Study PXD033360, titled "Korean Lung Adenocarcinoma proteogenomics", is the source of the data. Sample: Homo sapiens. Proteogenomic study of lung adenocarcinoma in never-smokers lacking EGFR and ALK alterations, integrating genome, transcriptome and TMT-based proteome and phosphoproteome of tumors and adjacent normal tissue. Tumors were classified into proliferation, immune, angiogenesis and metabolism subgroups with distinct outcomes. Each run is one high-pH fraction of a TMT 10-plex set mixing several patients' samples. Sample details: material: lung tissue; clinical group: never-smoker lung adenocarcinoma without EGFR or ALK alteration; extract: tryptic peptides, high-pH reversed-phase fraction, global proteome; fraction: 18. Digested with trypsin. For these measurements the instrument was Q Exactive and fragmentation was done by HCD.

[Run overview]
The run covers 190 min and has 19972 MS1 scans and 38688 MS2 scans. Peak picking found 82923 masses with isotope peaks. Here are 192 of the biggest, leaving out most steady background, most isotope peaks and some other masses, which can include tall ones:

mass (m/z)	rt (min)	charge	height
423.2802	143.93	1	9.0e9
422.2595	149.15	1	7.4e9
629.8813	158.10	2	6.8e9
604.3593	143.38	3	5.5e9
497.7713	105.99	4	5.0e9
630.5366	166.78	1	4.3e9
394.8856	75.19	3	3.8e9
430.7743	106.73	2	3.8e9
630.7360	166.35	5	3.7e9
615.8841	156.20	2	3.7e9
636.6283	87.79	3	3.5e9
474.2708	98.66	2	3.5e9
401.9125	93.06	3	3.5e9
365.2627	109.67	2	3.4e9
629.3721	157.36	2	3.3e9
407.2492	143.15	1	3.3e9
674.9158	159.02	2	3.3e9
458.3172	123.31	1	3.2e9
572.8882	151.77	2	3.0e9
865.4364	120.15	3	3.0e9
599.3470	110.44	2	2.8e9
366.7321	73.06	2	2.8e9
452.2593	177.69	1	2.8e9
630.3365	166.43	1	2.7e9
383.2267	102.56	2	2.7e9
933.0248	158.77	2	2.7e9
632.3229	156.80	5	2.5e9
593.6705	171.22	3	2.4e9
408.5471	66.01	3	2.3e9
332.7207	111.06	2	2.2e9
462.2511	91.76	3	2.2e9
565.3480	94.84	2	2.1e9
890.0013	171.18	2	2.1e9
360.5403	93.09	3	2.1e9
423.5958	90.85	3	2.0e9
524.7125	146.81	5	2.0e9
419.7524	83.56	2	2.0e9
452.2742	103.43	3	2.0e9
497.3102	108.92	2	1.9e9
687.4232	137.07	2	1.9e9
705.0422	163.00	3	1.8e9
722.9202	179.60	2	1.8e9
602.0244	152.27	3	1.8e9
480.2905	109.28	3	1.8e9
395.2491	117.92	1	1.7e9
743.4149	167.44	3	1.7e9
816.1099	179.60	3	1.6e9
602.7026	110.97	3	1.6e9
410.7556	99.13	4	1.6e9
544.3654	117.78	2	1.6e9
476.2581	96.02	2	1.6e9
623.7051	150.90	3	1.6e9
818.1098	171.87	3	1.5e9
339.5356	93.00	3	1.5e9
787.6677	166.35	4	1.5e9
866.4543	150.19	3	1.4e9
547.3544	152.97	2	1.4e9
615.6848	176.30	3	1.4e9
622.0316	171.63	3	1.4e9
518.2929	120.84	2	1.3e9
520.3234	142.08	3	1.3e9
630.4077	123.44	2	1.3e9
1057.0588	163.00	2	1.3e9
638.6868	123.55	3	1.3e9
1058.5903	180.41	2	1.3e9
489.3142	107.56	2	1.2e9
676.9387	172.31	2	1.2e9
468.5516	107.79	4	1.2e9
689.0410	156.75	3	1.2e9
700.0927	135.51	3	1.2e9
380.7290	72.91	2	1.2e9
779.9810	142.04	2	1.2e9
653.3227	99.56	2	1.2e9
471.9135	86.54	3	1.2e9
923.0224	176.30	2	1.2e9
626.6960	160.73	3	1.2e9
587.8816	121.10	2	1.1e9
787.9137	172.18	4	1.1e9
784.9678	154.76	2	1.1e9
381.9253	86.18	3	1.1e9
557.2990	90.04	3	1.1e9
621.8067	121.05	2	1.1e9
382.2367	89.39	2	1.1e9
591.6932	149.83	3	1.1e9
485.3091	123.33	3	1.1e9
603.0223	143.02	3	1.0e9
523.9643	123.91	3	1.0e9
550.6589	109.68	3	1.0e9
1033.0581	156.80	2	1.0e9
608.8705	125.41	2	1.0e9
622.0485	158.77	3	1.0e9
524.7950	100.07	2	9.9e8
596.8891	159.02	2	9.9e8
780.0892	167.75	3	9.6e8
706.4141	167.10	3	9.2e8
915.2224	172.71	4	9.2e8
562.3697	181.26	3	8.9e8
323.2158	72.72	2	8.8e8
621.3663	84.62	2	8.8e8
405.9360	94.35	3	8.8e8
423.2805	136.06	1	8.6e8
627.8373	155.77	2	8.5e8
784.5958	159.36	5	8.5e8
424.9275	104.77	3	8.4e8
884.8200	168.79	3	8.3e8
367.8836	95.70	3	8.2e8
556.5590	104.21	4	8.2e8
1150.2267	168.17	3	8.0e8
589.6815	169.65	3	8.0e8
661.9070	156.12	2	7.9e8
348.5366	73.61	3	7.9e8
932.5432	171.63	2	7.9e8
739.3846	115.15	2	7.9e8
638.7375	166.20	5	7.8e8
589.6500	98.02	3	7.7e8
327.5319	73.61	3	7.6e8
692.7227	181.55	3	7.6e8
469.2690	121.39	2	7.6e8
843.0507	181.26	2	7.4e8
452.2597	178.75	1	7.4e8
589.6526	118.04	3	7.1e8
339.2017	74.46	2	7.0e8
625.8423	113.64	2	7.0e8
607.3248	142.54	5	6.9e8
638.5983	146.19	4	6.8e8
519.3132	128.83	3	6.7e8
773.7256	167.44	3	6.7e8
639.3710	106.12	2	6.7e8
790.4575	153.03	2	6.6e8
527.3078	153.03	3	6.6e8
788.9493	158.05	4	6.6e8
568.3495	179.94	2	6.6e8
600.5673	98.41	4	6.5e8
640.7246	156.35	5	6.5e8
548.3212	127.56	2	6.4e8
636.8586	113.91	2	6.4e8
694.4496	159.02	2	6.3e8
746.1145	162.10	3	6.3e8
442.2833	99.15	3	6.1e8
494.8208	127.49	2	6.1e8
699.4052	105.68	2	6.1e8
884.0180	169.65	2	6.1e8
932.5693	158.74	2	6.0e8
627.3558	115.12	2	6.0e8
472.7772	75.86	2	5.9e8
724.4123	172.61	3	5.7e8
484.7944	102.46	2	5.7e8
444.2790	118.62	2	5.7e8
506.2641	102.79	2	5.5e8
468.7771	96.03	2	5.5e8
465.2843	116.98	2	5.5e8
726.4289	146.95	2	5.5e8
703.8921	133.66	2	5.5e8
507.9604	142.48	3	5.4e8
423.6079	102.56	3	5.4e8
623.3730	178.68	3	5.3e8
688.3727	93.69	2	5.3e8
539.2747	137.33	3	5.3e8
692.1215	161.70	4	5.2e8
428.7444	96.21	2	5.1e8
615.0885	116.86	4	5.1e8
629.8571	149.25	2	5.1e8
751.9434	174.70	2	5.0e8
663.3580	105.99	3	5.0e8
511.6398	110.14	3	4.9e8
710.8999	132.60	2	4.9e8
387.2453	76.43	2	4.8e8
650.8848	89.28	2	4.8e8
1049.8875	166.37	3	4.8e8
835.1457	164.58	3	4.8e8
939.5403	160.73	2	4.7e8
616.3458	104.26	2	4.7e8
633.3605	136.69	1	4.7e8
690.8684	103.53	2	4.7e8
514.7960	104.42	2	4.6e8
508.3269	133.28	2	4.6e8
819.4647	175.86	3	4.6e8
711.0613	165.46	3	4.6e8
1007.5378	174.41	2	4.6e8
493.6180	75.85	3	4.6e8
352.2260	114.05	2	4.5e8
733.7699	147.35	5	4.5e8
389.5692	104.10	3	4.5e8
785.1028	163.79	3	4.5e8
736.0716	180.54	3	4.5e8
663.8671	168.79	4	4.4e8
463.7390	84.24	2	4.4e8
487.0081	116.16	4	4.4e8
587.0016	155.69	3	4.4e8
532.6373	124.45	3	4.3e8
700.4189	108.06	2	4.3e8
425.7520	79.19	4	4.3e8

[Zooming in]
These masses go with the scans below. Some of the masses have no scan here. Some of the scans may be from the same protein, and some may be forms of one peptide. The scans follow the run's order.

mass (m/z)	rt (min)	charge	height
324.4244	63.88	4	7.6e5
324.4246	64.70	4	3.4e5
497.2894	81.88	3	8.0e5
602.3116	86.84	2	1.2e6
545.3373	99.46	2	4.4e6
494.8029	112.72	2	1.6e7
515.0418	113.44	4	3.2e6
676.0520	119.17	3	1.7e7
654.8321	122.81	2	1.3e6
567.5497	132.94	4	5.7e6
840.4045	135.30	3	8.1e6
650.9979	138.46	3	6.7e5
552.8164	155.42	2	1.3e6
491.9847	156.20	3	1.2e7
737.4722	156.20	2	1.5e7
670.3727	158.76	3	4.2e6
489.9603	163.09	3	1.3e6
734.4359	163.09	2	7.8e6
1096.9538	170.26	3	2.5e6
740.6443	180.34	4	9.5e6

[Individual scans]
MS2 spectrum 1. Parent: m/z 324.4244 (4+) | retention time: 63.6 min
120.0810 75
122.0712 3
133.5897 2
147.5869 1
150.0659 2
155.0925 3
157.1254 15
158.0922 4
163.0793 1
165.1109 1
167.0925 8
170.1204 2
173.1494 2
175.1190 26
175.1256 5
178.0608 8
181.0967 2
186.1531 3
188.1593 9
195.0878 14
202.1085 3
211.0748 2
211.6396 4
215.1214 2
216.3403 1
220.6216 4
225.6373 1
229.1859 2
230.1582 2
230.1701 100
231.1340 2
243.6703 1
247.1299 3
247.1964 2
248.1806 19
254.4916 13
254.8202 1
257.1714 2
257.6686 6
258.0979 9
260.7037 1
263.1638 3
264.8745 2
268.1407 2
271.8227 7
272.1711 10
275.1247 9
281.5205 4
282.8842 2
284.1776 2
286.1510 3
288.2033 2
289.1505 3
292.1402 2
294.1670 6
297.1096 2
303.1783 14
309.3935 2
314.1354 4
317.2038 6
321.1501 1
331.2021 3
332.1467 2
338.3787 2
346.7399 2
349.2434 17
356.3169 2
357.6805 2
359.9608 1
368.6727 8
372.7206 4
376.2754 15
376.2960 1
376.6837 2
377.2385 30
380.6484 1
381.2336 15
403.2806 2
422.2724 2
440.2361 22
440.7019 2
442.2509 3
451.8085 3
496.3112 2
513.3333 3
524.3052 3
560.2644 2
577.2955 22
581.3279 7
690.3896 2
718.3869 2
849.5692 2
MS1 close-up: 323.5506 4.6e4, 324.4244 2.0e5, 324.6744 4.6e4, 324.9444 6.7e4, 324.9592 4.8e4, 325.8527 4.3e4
ID: [+229.1629]-FFGHHHQR
Reliability: 0.99
Peak annotations: 175.1190 is y1+, 303.1783 is y2+, 440.2361 is y3+, 220.6216 is y3++, 577.2955 is y4+, 289.1505 is y4++, 357.6805 is y5++, 377.2385 is b1+, 524.3052 is b2+, 581.3279 is b3+, 718.3869 is b4+, 158.0922 is y1-NH3+, 286.1510 is y2-NH3+, 560.2644 is y4-NH3+, 349.2434 is a1+, 496.3112 is a2+, 690.3896 is a4+, 332.1467 is internal-GHH, 120.0810 is imm. F, 230.1701 is tag ion

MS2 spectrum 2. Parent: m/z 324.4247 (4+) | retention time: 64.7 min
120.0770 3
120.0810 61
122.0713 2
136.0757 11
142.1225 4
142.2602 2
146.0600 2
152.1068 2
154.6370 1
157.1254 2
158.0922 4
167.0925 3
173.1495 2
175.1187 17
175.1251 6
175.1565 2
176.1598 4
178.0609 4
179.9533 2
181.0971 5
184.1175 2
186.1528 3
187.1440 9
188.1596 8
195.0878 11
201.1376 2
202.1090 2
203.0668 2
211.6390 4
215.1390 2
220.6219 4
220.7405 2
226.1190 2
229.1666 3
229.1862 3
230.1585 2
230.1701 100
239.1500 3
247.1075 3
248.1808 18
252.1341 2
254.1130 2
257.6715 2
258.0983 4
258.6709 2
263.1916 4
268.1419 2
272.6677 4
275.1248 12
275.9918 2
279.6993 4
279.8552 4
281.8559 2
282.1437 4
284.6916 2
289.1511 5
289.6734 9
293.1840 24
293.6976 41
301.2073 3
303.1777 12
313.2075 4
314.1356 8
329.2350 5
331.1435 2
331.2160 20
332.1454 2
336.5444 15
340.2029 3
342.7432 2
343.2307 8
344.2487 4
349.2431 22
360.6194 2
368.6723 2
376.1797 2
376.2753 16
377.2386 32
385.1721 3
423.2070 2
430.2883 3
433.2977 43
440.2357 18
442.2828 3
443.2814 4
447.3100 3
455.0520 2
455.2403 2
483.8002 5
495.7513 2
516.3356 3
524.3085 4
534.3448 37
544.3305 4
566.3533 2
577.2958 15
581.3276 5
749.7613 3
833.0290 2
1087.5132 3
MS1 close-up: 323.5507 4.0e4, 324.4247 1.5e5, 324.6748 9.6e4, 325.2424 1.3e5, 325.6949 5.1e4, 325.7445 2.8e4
The same precursor as scan 1. Shared peaks include scan 1's b2+, b3+, y1+, y2+, y3+, y3++, y4+ and y4++.
ID: [+229.1629]-FFGHHHQR
Reliability: 0.99
Peak annotations: 175.1187 is y1+, 303.1777 is y2+, 440.2357 is y3+, 220.6219 is y3++, 577.2958 is y4+, 289.1511 is y4++, 377.2386 is b1+, 524.3085 is b2+, 581.3276 is b3+, 158.0922 is y1-NH3+, 423.2070 is y3-NH3+, 349.2431 is a1+, 332.1454 is internal-GHH, 120.0810 is imm. F, 230.1701 is tag ion

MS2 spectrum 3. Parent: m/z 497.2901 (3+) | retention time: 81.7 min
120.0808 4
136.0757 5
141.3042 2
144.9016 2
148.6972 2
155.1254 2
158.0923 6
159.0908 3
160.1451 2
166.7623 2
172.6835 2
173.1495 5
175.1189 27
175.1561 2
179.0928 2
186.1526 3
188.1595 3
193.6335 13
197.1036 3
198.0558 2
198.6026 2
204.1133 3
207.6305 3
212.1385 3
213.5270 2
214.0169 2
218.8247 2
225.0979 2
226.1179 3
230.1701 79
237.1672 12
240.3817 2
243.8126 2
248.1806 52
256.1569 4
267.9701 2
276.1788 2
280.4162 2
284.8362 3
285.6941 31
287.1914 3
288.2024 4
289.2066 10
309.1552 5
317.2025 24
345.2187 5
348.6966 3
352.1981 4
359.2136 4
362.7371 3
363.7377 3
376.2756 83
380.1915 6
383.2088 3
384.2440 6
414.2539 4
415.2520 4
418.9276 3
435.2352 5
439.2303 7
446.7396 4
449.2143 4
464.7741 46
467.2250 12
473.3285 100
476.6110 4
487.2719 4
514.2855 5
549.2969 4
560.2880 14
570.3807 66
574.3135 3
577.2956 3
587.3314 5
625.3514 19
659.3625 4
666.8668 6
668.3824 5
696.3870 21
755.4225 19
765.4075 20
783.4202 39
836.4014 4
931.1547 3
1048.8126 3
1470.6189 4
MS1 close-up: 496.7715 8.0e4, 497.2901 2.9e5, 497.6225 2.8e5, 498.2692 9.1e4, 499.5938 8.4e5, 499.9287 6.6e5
ID: [+229.1629]-SPPNASHPPK[+229.1629]
Reliability: 0.99
Peak annotations: 376.2756 is y1+, 473.3285 is y2+, 237.1672 is y2++, 570.3807 is y3+, 285.6941 is y3++, 587.3314 is y9++, 317.2025 is b1+, 414.2539 is b2+, 625.3514 is b4+, 696.3870 is b5+, 783.4202 is b6+, 765.4075 is b6-H2O+, 289.2066 is a1+, 755.4225 is a6+, 197.1036 is internal-SH-CO, 225.0979 is internal-SH, 309.1552 is internal-PPN, 380.1915 is internal-PPNA, 467.2250 is internal-PPNAS, 230.1701 is tag ion

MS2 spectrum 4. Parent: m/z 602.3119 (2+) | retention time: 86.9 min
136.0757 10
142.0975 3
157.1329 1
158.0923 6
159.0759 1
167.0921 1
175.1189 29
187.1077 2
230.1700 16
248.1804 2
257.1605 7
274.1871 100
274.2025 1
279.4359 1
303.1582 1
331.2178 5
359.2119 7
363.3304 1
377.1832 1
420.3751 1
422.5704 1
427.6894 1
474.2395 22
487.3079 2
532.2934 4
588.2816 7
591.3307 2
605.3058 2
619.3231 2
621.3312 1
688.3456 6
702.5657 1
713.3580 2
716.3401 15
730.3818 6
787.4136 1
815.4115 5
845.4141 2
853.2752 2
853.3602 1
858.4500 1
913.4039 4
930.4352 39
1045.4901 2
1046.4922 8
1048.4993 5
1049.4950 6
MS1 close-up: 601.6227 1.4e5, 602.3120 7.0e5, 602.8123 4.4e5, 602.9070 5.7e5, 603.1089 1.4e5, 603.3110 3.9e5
ID: [+229.1629]-EDNQVDVR
Reliability: 0.99
Peak annotations: 175.1189 is y1+, 274.1871 is y2+, 730.3818 is y6+, 845.4141 is y7+, 359.2119 is b1+, 474.2395 is b2+, 588.2816 is b3+, 716.3401 is b4+, 815.4115 is b5+, 930.4352 is b6+, 158.0923 is y1-NH3+, 257.1605 is y2-NH3+, 713.3580 is y6-NH3+, 913.4039 is b6-NH3+, 331.2178 is a1+, 688.3456 is a4+, 787.4136 is a5+, 230.1700 is tag ion

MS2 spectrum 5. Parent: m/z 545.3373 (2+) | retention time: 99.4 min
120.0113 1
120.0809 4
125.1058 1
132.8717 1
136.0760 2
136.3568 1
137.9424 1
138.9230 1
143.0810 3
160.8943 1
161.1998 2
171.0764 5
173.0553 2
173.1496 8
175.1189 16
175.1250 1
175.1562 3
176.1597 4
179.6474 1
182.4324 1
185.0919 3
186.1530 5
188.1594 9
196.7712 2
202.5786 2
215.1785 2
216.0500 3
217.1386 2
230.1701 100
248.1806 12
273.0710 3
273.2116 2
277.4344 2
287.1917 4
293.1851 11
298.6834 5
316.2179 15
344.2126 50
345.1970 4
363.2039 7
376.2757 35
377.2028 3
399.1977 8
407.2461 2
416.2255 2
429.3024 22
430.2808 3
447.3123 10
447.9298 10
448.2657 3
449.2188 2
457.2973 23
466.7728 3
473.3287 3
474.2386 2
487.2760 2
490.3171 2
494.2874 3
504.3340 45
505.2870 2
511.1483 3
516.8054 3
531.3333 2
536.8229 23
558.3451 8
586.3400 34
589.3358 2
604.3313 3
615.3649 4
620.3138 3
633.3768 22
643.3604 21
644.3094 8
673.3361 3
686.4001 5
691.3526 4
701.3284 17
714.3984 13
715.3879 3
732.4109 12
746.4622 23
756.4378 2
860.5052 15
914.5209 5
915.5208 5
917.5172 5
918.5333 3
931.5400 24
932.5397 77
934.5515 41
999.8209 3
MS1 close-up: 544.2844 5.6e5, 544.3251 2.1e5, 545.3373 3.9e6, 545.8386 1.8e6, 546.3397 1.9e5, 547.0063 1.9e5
ID: [+229.1629]-GGIEGAK[+229.1629]
Reliability: 0.99
Peak annotations: 376.2757 is y1+, 447.3123 is y2+, 504.3340 is y3+, 633.3768 is y4+, 746.4622 is y5+, 287.1917 is b1+, 344.2126 is b2+, 457.2973 is b3+, 586.3400 is b4+, 643.3604 is b5+, 714.3984 is b6+, 615.3649 is y4-H2O+, 316.2179 is a2+, 429.3024 is a3+, 558.3451 is a4+, 686.4001 is a6+, 536.8229 is precursor-NH3++, 230.1701 is tag ion

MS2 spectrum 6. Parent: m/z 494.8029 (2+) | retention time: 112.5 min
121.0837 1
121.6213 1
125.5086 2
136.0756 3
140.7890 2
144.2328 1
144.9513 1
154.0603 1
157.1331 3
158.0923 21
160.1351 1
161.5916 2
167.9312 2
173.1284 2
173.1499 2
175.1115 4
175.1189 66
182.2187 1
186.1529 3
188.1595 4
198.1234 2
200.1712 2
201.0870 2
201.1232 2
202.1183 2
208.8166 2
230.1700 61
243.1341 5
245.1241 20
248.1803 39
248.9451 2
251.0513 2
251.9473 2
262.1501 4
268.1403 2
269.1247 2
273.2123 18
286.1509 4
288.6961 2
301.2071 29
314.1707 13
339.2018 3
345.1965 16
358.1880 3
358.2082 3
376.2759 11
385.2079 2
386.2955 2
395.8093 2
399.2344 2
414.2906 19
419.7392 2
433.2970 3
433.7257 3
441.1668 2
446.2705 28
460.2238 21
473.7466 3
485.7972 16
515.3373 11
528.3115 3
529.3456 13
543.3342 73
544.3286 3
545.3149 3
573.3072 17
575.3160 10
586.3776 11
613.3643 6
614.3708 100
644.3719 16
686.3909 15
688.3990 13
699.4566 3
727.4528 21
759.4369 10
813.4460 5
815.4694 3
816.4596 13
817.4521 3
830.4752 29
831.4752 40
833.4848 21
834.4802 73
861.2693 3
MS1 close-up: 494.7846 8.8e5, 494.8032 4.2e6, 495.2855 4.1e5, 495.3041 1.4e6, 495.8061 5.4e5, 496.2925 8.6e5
ID: [+229.1629]-ALEAISR
Reliability: 0.98
Peak annotations: 175.1189 is y1+, 262.1501 is y2+, 446.2705 is y4+, 575.3160 is y5+, 688.3990 is y6+, 301.2071 is b1+, 414.2906 is b2+, 543.3342 is b3+, 614.3708 is b4+, 727.4528 is b5+, 158.0923 is y1-NH3+, 245.1241 is y2-NH3+, 358.2082 is y3-NH3+, 273.2123 is a1+, 386.2955 is a2+, 515.3373 is a3+, 586.3776 is a4+, 699.4566 is a5+, 485.7972 is precursor-H2O++, 173.1284 is internal-IS-CO, 201.0870 is internal-EA, 201.1232 is internal-IS, 243.1341 is internal-LE, 314.1707 is internal-LEA, 230.1700 is tag ion

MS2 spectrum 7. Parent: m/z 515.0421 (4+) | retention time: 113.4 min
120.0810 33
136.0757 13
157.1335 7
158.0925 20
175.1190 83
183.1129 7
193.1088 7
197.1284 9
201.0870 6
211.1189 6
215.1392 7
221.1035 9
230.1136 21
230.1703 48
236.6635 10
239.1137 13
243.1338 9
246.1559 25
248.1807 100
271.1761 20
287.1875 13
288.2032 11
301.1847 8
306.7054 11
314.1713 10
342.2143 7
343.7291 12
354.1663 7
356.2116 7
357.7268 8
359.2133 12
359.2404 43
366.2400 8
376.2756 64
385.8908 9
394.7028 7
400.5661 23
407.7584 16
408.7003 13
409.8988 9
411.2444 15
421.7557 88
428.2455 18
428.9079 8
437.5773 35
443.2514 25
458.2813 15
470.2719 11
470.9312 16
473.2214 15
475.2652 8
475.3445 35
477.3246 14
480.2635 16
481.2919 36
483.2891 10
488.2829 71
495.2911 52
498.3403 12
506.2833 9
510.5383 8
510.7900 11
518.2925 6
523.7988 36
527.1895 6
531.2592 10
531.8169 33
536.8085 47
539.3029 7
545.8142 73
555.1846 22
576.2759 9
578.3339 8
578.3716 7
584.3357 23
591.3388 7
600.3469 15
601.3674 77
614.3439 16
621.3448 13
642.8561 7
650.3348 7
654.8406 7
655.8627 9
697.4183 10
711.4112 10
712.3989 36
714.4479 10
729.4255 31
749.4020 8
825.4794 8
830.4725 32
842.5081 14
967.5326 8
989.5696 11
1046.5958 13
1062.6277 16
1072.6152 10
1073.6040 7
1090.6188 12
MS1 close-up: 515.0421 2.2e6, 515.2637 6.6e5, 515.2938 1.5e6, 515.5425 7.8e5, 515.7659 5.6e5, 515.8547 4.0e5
ID: [+229.1629]-RNTIQFTHTQIEAIR
Reliability: 0.99
Peak annotations: 175.1190 is y1+, 288.2032 is y2+, 359.2404 is y3+, 488.2829 is y4+, 729.4255 is y6+, 830.4725 is y7+, 967.5326 is y8+, 601.3674 is b3+, 301.1847 is b3++, 714.4479 is b4+, 357.7268 is b4++, 842.5081 is b5+, 421.7557 is b5++, 989.5696 is b6+, 495.2911 is b6++, 1090.6188 is b7+, 545.8142 is b7++, 614.3439 is b8++, 409.8988 is b8+++, 158.0925 is y1-NH3+, 271.1761 is y2-NH3+, 342.2143 is y3-NH3+, 470.2719 is y4-H2O+, 711.4112 is y6-H2O+, 712.3989 is y6-NH3+, 356.2116 is y6-H2O++, 475.2652 is y8-H2O++, 483.2891 is b2-NH3+, 584.3357 is b3-NH3+, 697.4183 is b4-NH3+, 825.4794 is b5-NH3+, 1072.6152 is b7-H2O+, 1073.6040 is b7-NH3+, 536.8085 is b7-H2O++, 655.8627 is b9-H2O++, 1062.6277 is a7+, 510.5383 is precursor-H2O++++, 510.7900 is precursor-NH3++++, 197.1284 is internal-TI-H2O, 201.0870 is internal-EA, 211.1189 is internal-TH-CO, 215.1392 is internal-TI, 221.1035 is internal-TH-H2O, 230.1136 is internal-TQ, 239.1137 is internal-TH, 243.1338 is internal-IE, 314.1713 is internal-IEA, 120.0810 is imm. F, 230.1703 is tag ion

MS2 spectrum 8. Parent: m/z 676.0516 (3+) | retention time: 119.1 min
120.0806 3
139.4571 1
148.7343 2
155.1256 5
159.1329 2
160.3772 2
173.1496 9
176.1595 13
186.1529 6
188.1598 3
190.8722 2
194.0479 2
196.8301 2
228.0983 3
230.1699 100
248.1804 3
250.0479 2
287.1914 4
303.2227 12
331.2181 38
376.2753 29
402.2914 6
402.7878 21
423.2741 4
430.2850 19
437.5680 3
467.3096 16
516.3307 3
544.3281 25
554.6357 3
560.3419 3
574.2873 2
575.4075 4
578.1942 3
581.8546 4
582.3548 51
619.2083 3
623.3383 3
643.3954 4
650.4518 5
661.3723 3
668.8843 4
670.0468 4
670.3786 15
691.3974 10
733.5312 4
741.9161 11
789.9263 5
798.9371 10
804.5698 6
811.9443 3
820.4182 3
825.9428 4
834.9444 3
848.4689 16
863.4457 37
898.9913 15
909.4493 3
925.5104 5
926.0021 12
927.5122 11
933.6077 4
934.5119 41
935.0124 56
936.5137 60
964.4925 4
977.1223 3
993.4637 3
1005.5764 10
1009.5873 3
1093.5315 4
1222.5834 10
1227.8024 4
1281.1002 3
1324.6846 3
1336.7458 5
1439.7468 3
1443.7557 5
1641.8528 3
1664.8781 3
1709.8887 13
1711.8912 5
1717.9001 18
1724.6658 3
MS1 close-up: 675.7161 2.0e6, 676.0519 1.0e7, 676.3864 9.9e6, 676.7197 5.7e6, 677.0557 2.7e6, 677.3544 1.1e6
ID: [+229.1629]-TVNFGDTEEAK[+229.1629]K[+229.1629]
Reliability: 0.99
Peak annotations: 376.2753 is y1+, 733.5312 is y2+, 804.5698 is y3+, 402.7878 is y3++, 933.6077 is y4+, 467.3096 is y4++, 582.3548 is y6++, 741.9161 is y9++, 798.9371 is y10++, 848.4689 is y11++, 331.2181 is b1+, 430.2850 is b2+, 544.3281 is b3+, 691.3974 is b4+, 863.4457 is b6+, 964.4925 is b7+, 1093.5315 is b8+, 1222.5834 is b9+, 825.9428 is b11++, 789.9263 is y10-H2O++, 303.2227 is a1+, 402.2914 is a2+, 516.3307 is a3+, 670.0468 is precursor-H2O+++, 670.3786 is precursor-NH3+++, 120.0806 is imm. F, 230.1699 is tag ion

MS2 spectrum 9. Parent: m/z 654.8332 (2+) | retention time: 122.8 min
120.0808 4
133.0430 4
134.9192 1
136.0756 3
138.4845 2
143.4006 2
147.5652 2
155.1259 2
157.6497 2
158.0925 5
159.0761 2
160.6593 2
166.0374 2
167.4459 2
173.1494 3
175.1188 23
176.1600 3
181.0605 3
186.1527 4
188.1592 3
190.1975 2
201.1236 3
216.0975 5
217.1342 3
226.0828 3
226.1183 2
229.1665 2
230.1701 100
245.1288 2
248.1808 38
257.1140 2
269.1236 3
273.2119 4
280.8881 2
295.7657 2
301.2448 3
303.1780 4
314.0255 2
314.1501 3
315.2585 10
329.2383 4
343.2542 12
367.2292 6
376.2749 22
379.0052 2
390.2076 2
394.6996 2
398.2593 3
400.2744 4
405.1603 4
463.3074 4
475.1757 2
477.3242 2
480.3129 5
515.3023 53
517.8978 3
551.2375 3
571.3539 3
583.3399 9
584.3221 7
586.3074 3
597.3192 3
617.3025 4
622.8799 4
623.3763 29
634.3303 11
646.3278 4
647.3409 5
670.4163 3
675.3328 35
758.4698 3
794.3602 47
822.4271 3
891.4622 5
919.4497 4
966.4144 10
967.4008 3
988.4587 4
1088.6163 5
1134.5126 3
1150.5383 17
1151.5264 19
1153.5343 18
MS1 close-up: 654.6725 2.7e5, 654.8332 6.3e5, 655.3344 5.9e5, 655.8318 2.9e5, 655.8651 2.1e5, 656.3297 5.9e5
ID: [+229.1629]-IGN[+0.9840]C[+57.0215]PFSQR
Reliability: 0.99
Peak annotations: 175.1188 is y1+, 303.1780 is y2+, 390.2076 is y3+, 634.3303 is y5+, 794.3602 is y6+, 966.4144 is y8+, 343.2542 is b1+, 400.2744 is b2+, 515.3023 is b3+, 675.3328 is b4+, 919.4497 is b6+, 158.0925 is y1-NH3+, 617.3025 is y5-NH3+, 315.2585 is a1+, 647.3409 is a4+, 891.4622 is a6+, 405.1603 is internal-C[+57.0215]PF, 120.0808 is imm. F, 133.0430 is imm. C(cam), 230.1701 is tag ion

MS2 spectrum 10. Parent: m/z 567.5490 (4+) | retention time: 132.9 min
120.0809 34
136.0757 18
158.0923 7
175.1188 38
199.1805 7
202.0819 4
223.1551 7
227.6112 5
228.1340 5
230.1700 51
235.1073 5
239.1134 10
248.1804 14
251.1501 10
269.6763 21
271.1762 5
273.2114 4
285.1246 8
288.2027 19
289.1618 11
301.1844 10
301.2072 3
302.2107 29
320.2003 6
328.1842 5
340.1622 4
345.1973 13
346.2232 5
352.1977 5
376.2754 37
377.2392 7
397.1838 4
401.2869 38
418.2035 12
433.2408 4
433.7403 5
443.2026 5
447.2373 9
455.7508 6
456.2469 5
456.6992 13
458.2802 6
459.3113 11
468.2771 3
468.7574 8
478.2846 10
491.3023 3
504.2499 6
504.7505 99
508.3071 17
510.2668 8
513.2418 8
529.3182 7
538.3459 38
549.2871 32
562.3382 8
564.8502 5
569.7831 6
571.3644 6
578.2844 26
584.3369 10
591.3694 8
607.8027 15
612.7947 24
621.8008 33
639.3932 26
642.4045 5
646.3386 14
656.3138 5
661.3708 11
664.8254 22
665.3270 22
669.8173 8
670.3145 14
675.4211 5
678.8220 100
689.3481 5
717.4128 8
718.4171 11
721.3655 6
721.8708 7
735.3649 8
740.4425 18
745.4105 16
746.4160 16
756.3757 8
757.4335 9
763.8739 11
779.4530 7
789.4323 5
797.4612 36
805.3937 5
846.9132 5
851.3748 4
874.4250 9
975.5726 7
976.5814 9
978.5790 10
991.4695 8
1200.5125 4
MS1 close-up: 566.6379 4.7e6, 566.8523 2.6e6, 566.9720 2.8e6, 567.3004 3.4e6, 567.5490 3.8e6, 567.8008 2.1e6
ID: [+229.1629]-AGSRYEDFSNLGTTHLLR picked at isotope +1
Reliability: 0.99
Peak annotations: 175.1188 is y1+, 288.2027 is y2+, 401.2869 is y3+, 538.3459 is y4+, 269.6763 is y4++, 639.3932 is y5+, 320.2003 is y5++, 740.4425 is y6+, 797.4612 is y7+, 301.2072 is b1+, 301.1844 is b4++, 447.2373 is b6++, 504.7505 is b7++, 578.2844 is b8++, 621.8008 is b9++, 678.8220 is b10++, 735.3649 is b11++, 763.8739 is b12++, 158.0923 is y1-NH3+, 271.1762 is y2-NH3+, 779.4530 is y7-H2O+, 584.3369 is b4-NH3+, 746.4160 is b5-H2O+, 991.4695 is b7-NH3+, 612.7947 is b9-H2O++, 669.8173 is b10-H2O++, 670.3145 is b10-NH3++, 805.3937 is b13-H2O++, 273.2114 is a1+, 202.0819 is internal-SN, 223.1551 is internal-HL-CO, 228.1340 is internal-NL, 235.1073 is internal-FS, 239.1134 is internal-TH, 251.1501 is internal-HL, 340.1622 is internal-TTH, 352.1977 is internal-THL, 397.1838 is internal-GTTH, 120.0809 is imm. F, 136.0757 is imm. Y, 230.1700 is tag ion

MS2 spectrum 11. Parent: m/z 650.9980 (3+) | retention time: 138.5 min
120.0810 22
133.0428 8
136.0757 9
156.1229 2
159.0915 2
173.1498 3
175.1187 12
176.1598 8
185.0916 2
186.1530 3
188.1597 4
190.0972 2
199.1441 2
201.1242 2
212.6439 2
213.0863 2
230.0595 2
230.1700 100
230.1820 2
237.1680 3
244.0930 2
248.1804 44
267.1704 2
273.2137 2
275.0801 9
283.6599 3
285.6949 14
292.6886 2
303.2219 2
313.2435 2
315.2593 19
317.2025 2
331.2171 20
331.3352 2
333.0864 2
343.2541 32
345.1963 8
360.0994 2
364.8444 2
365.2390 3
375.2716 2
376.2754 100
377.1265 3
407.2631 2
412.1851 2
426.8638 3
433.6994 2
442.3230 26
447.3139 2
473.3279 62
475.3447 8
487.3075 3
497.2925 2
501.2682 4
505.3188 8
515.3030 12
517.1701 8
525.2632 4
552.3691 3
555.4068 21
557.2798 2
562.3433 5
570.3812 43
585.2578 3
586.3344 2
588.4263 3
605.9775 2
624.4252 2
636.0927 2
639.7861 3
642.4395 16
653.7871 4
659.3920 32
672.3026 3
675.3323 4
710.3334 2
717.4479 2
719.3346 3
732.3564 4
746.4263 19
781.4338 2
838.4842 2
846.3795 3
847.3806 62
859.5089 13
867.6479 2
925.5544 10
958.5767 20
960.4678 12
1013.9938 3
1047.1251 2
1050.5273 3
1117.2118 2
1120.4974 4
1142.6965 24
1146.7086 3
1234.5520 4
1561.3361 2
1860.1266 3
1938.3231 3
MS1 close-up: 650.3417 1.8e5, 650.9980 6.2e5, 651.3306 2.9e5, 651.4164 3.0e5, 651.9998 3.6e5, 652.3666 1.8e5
ID: [+229.1629]-TPSC[+57.0215]GDIC[+57.0215]NFPPK[+229.1629]
Reliability: 0.99
Peak annotations: 376.2754 is y1+, 473.3279 is y2+, 237.1680 is y2++, 570.3812 is y3+, 285.6949 is y3++, 717.4479 is y4+, 331.2171 is b1+, 515.3030 is b3+, 675.3323 is b4+, 732.3564 is b5+, 847.3806 is b6+, 960.4678 is b7+, 1120.4974 is b8+, 1234.5520 is b9+, 552.3691 is y3-H2O+, 710.3334 is y10-NH3++, 497.2925 is b3-H2O+, 303.2219 is a1+, 487.3075 is a3+, 333.0864 is internal-C[+57.0215]GD, 517.1701 is internal-PSC[+57.0215]GD, 120.0810 is imm. F, 133.0428 is imm. C(cam), 230.1700 is tag ion

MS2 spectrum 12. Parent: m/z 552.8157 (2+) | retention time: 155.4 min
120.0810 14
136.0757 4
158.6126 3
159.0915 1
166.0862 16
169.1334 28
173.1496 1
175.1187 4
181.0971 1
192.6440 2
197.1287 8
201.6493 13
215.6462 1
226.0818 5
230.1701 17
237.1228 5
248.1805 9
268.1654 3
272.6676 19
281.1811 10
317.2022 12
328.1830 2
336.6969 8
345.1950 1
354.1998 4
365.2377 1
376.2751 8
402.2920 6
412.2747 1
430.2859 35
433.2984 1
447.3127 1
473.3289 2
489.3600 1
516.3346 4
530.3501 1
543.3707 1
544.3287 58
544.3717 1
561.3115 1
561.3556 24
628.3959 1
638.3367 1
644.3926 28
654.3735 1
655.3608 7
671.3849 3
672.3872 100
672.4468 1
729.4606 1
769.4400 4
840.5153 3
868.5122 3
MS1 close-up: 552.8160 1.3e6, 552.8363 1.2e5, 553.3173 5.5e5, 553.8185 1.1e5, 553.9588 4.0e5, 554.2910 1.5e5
ID: [+229.1629]-SINQPVAF
Reliability: 0.99
Peak annotations: 166.0862 is y1+, 237.1228 is y2+, 317.2022 is b1+, 430.2859 is b2+, 544.3287 is b3+, 672.3872 is b4+, 769.4400 is b5+, 868.5122 is b6+, 412.2747 is b2-H2O+, 654.3735 is b4-H2O+, 655.3608 is b4-NH3+, 402.2920 is a2+, 516.3346 is a3+, 644.3926 is a4+, 840.5153 is a6+, 169.1334 is internal-PV-CO, 197.1287 is internal-PV, 268.1654 is internal-PVA, 120.0810 is imm. F, 230.1701 is tag ion

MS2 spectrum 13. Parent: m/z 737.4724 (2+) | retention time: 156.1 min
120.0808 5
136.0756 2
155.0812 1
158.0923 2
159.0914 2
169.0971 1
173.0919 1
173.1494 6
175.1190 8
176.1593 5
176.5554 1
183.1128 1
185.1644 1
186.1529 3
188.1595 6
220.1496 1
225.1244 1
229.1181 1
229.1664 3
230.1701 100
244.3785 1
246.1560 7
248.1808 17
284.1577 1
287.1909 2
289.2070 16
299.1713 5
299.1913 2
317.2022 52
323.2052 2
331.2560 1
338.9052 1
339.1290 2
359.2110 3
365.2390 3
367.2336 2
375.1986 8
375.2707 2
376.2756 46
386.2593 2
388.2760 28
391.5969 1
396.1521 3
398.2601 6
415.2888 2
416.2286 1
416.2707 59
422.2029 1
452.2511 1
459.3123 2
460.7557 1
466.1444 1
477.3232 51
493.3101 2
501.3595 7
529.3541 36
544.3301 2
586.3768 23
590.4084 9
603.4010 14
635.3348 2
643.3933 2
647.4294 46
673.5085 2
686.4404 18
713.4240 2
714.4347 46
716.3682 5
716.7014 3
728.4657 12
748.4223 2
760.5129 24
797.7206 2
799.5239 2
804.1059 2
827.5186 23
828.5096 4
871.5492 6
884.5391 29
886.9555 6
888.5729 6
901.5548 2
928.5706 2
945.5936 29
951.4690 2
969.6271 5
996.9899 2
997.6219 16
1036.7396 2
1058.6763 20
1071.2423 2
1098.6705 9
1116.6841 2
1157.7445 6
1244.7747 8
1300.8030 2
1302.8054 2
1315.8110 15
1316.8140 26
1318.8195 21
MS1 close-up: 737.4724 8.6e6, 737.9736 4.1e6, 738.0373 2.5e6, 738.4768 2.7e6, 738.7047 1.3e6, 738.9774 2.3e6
ID: [+229.1629]-SVLGQLGITK[+229.1629]
Reliability: 0.99
Peak annotations: 376.2756 is y1+, 477.3232 is y2+, 590.4084 is y3+, 647.4294 is y4+, 760.5129 is y5+, 888.5729 is y6+, 945.5936 is y7+, 1058.6763 is y8+, 1157.7445 is y9+, 317.2022 is b1+, 416.2707 is b2+, 529.3541 is b3+, 586.3768 is b4+, 714.4347 is b5+, 827.5186 is b6+, 884.5391 is b7+, 997.6219 is b8+, 1098.6705 is b9+, 459.3123 is y2-H2O+, 871.5492 is y6-NH3+, 928.5706 is y7-NH3+, 398.2601 is b2-H2O+, 289.2070 is a1+, 388.2760 is a2+, 501.3595 is a3+, 686.4404 is a5+, 799.5239 is a6+, 969.6271 is a8+, 728.4657 is precursor-H2O++, 299.1713 is internal-LGQ, 230.1701 is tag ion

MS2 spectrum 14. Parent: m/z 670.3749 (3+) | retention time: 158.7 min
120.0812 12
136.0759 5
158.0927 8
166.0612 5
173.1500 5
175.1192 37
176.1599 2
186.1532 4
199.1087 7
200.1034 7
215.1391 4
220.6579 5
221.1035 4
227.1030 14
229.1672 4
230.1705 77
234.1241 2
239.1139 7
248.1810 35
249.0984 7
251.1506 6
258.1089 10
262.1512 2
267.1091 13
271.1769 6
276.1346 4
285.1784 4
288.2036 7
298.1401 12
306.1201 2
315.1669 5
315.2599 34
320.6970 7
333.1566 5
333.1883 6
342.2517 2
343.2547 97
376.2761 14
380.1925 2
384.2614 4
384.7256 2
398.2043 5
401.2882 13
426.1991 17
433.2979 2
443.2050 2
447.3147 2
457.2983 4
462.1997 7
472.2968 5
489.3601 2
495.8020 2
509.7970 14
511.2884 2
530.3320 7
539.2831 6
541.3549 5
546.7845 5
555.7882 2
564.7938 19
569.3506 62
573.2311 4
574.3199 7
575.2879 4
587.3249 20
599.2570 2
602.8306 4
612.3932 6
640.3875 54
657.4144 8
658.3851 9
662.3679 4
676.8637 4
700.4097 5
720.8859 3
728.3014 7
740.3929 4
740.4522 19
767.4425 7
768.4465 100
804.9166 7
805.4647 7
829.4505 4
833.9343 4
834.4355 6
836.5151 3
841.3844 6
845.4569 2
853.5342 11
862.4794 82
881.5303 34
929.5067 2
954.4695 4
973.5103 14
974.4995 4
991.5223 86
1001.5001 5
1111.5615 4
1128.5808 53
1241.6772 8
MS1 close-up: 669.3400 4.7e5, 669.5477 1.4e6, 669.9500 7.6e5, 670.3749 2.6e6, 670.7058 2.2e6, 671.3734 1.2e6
ID: [+229.1629]-IPEAQIHEGFQELLR
Reliability: 0.99
Peak annotations: 175.1192 is y1+, 288.2036 is y2+, 401.2882 is y3+, 530.3320 is y4+, 658.3851 is y5+, 805.4647 is y6+, 862.4794 is y7+, 991.5223 is y8+, 1128.5808 is y9+, 564.7938 is y9++, 720.8859 is y12++, 833.9343 is y14++, 343.2547 is b1+, 569.3506 is b3+, 640.3875 is b4+, 768.4465 is b5+, 881.5303 is b6+, 509.7970 is b7++, 574.3199 is b8++, 602.8306 is b9++, 740.3929 is b11++, 804.9166 is b12++, 158.0927 is y1-NH3+, 271.1769 is y2-NH3+, 384.2614 is y3-NH3+, 320.6970 is y5-H2O++, 845.4569 is y7-NH3+, 973.5103 is y8-H2O+, 974.4995 is y8-NH3+, 1111.5615 is y9-NH3+, 555.7882 is y9-H2O++, 315.2599 is a1+, 541.3549 is a3+, 612.3932 is a4+, 740.4522 is a5+, 853.5342 is a6+, 199.1087 is internal-PE-CO, 200.1034 is internal-AQ, 227.1030 is internal-PE, 239.1139 is internal-HE-CO, 249.0984 is internal-HE-H2O, 251.1506 is internal-IH, 258.1089 is internal-QE, 267.1091 is internal-HE, 276.1346 is internal-FQ, 298.1401 is internal-PEA, 333.1566 is internal-GFQ, 380.1925 is internal-IHE, 426.1991 is internal-PEAQ, 462.1997 is internal-EGFQ, 539.2831 is internal-PEAQI, 120.0812 is imm. F, 230.1705 is tag ion, 834.4355 is y14++ M+1

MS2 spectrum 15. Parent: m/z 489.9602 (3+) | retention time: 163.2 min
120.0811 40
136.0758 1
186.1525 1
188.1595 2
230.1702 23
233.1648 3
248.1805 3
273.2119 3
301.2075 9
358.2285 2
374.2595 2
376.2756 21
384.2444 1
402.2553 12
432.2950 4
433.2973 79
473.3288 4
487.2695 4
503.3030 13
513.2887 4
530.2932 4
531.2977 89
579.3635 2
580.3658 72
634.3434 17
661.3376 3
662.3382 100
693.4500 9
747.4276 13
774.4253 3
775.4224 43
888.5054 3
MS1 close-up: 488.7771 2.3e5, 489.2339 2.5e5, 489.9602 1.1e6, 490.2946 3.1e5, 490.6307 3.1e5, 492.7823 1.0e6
ID: [+229.1629]-ATEMLIFGK[+229.1629]
Reliability: 0.99
Peak annotations: 376.2756 is y1+, 433.2973 is y2+, 580.3658 is y3+, 693.4500 is y4+, 301.2075 is b1+, 402.2553 is b2+, 531.2977 is b3+, 662.3382 is b4+, 775.4224 is b5+, 888.5054 is b6+, 384.2444 is b2-H2O+, 513.2887 is b3-H2O+, 273.2119 is a1+, 374.2595 is a2+, 503.3030 is a3+, 634.3434 is a4+, 747.4276 is a5+, 120.0811 is imm. F, 230.1702 is tag ion

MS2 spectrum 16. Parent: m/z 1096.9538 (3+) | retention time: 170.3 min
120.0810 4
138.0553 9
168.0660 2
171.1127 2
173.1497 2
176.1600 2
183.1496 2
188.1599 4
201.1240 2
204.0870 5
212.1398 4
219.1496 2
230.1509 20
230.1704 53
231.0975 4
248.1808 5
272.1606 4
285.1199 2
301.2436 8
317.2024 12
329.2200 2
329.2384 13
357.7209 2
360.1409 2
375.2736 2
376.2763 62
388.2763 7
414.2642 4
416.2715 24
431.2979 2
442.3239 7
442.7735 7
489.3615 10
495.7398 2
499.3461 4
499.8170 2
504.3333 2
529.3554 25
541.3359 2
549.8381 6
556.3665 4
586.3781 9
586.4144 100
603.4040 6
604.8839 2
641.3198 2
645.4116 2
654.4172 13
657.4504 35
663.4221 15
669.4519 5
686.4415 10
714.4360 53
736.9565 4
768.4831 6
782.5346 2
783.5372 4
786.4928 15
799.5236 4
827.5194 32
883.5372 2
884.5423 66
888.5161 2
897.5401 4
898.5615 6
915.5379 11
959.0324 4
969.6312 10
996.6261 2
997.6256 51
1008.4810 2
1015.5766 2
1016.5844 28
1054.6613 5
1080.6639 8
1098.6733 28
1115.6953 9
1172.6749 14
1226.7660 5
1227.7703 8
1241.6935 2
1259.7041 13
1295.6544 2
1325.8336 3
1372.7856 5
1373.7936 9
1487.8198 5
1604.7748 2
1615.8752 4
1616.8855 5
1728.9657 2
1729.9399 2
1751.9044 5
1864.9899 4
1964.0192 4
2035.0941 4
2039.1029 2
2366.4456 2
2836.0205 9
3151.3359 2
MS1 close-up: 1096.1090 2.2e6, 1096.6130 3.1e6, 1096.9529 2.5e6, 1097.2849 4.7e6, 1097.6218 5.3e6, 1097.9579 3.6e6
ID: SVLGQLGITK[+229.1629]VFSNGADLSGVTEEAPLK[+229.1629]
Reliability: 0.98
Peak annotations: 376.2763 is y1+, 489.3615 is y2+, 586.4144 is y3+, 657.4504 is y4+, 786.4928 is y5+, 915.5379 is y6+, 1016.5844 is y7+, 1172.6749 is y9+, 1259.7041 is y10+, 1372.7856 is y11+, 1487.8198 is y12+, 1615.8752 is y14+, 1964.0192 is y17+, 1226.7660 is b10+, 1325.8336 is b11+, 663.4221 is b11++, 736.9565 is b12++, 959.0324 is b17++, 1015.5766 is b18++, 768.4831 is y5-H2O+, 1241.6935 is y10-H2O+, 604.8839 is b10-H2O++, 654.4172 is b11-H2O++, 272.1606 is internal-GIT, 360.1409 is internal-TEE, 120.0810 is imm. F, 230.1704 is tag ion, 1616.8855 is y14+ M+1

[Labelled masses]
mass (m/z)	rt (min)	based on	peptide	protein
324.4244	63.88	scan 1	[+229.1629]-FFGHHHQR	ZMYND11
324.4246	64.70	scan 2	[+229.1629]-FFGHHHQR	ZMYND11
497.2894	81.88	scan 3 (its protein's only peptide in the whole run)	[+229.1629]-SPPNASHPPK[+229.1629]	RCSD1 (rests on one peptide)
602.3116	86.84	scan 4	[+229.1629]-EDNQVDVR	ZMYND11
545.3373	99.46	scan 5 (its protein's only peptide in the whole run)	[+229.1629]-GGIEGAK[+229.1629]	HERC2 (rests on one peptide)
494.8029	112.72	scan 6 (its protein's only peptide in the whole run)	[+229.1629]-ALEAISR	ACSF2 (rests on one peptide)
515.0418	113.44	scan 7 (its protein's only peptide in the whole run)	[+229.1629]-RNTIQFTHTQIEAIR	AQR (rests on one peptide)
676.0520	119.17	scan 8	[+229.1629]-TVNFGDTEEAK[+229.1629]K[+229.1629]	SERPINA1
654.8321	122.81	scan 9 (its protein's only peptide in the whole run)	[+229.1629]-IGN[+0.9840]C[+57.0215]PFSQR	CLIC4 (or a close relative) (rests on one peptide)
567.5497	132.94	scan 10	[+229.1629]-AGSRYEDFSNLGTTHLLR picked at isotope +1	UQCRC2
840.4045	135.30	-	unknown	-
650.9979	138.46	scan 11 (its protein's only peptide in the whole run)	[+229.1629]-TPSC[+57.0215]GDIC[+57.0215]NFPPK[+229.1629]	C4BPA (rests on one peptide)
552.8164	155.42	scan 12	[+229.1629]-SINQPVAF	SLIRP
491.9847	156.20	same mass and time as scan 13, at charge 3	[+229.1629]-SVLGQLGITK[+229.1629]	SERPINA1
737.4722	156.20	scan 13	[+229.1629]-SVLGQLGITK[+229.1629]	SERPINA1
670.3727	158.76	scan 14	[+229.1629]-IPEAQIHEGFQELLR	SERPINA1
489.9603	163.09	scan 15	[+229.1629]-ATEMLIFGK[+229.1629]	ECI2
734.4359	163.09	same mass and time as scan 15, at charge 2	[+229.1629]-ATEMLIFGK[+229.1629]	ECI2
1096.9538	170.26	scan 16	SVLGQLGITK[+229.1629]VFSNGADLSGVTEEAPLK[+229.1629]	SERPINA1
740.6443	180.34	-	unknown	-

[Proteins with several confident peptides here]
- Scans 1, 2 and 4: 2 peptides of Zinc finger MYND domain-containing protein 11 (ZMYND11, Q15326). These scans cover residues 302-317 of its 602 residues.
- Scans 8, 13, 14 and 16: 4 peptides of Alpha-1-antitrypsin (SERPINA1, P01009). These scans cover residues 111-125, 168-179 and 325-352 of its 418 residues.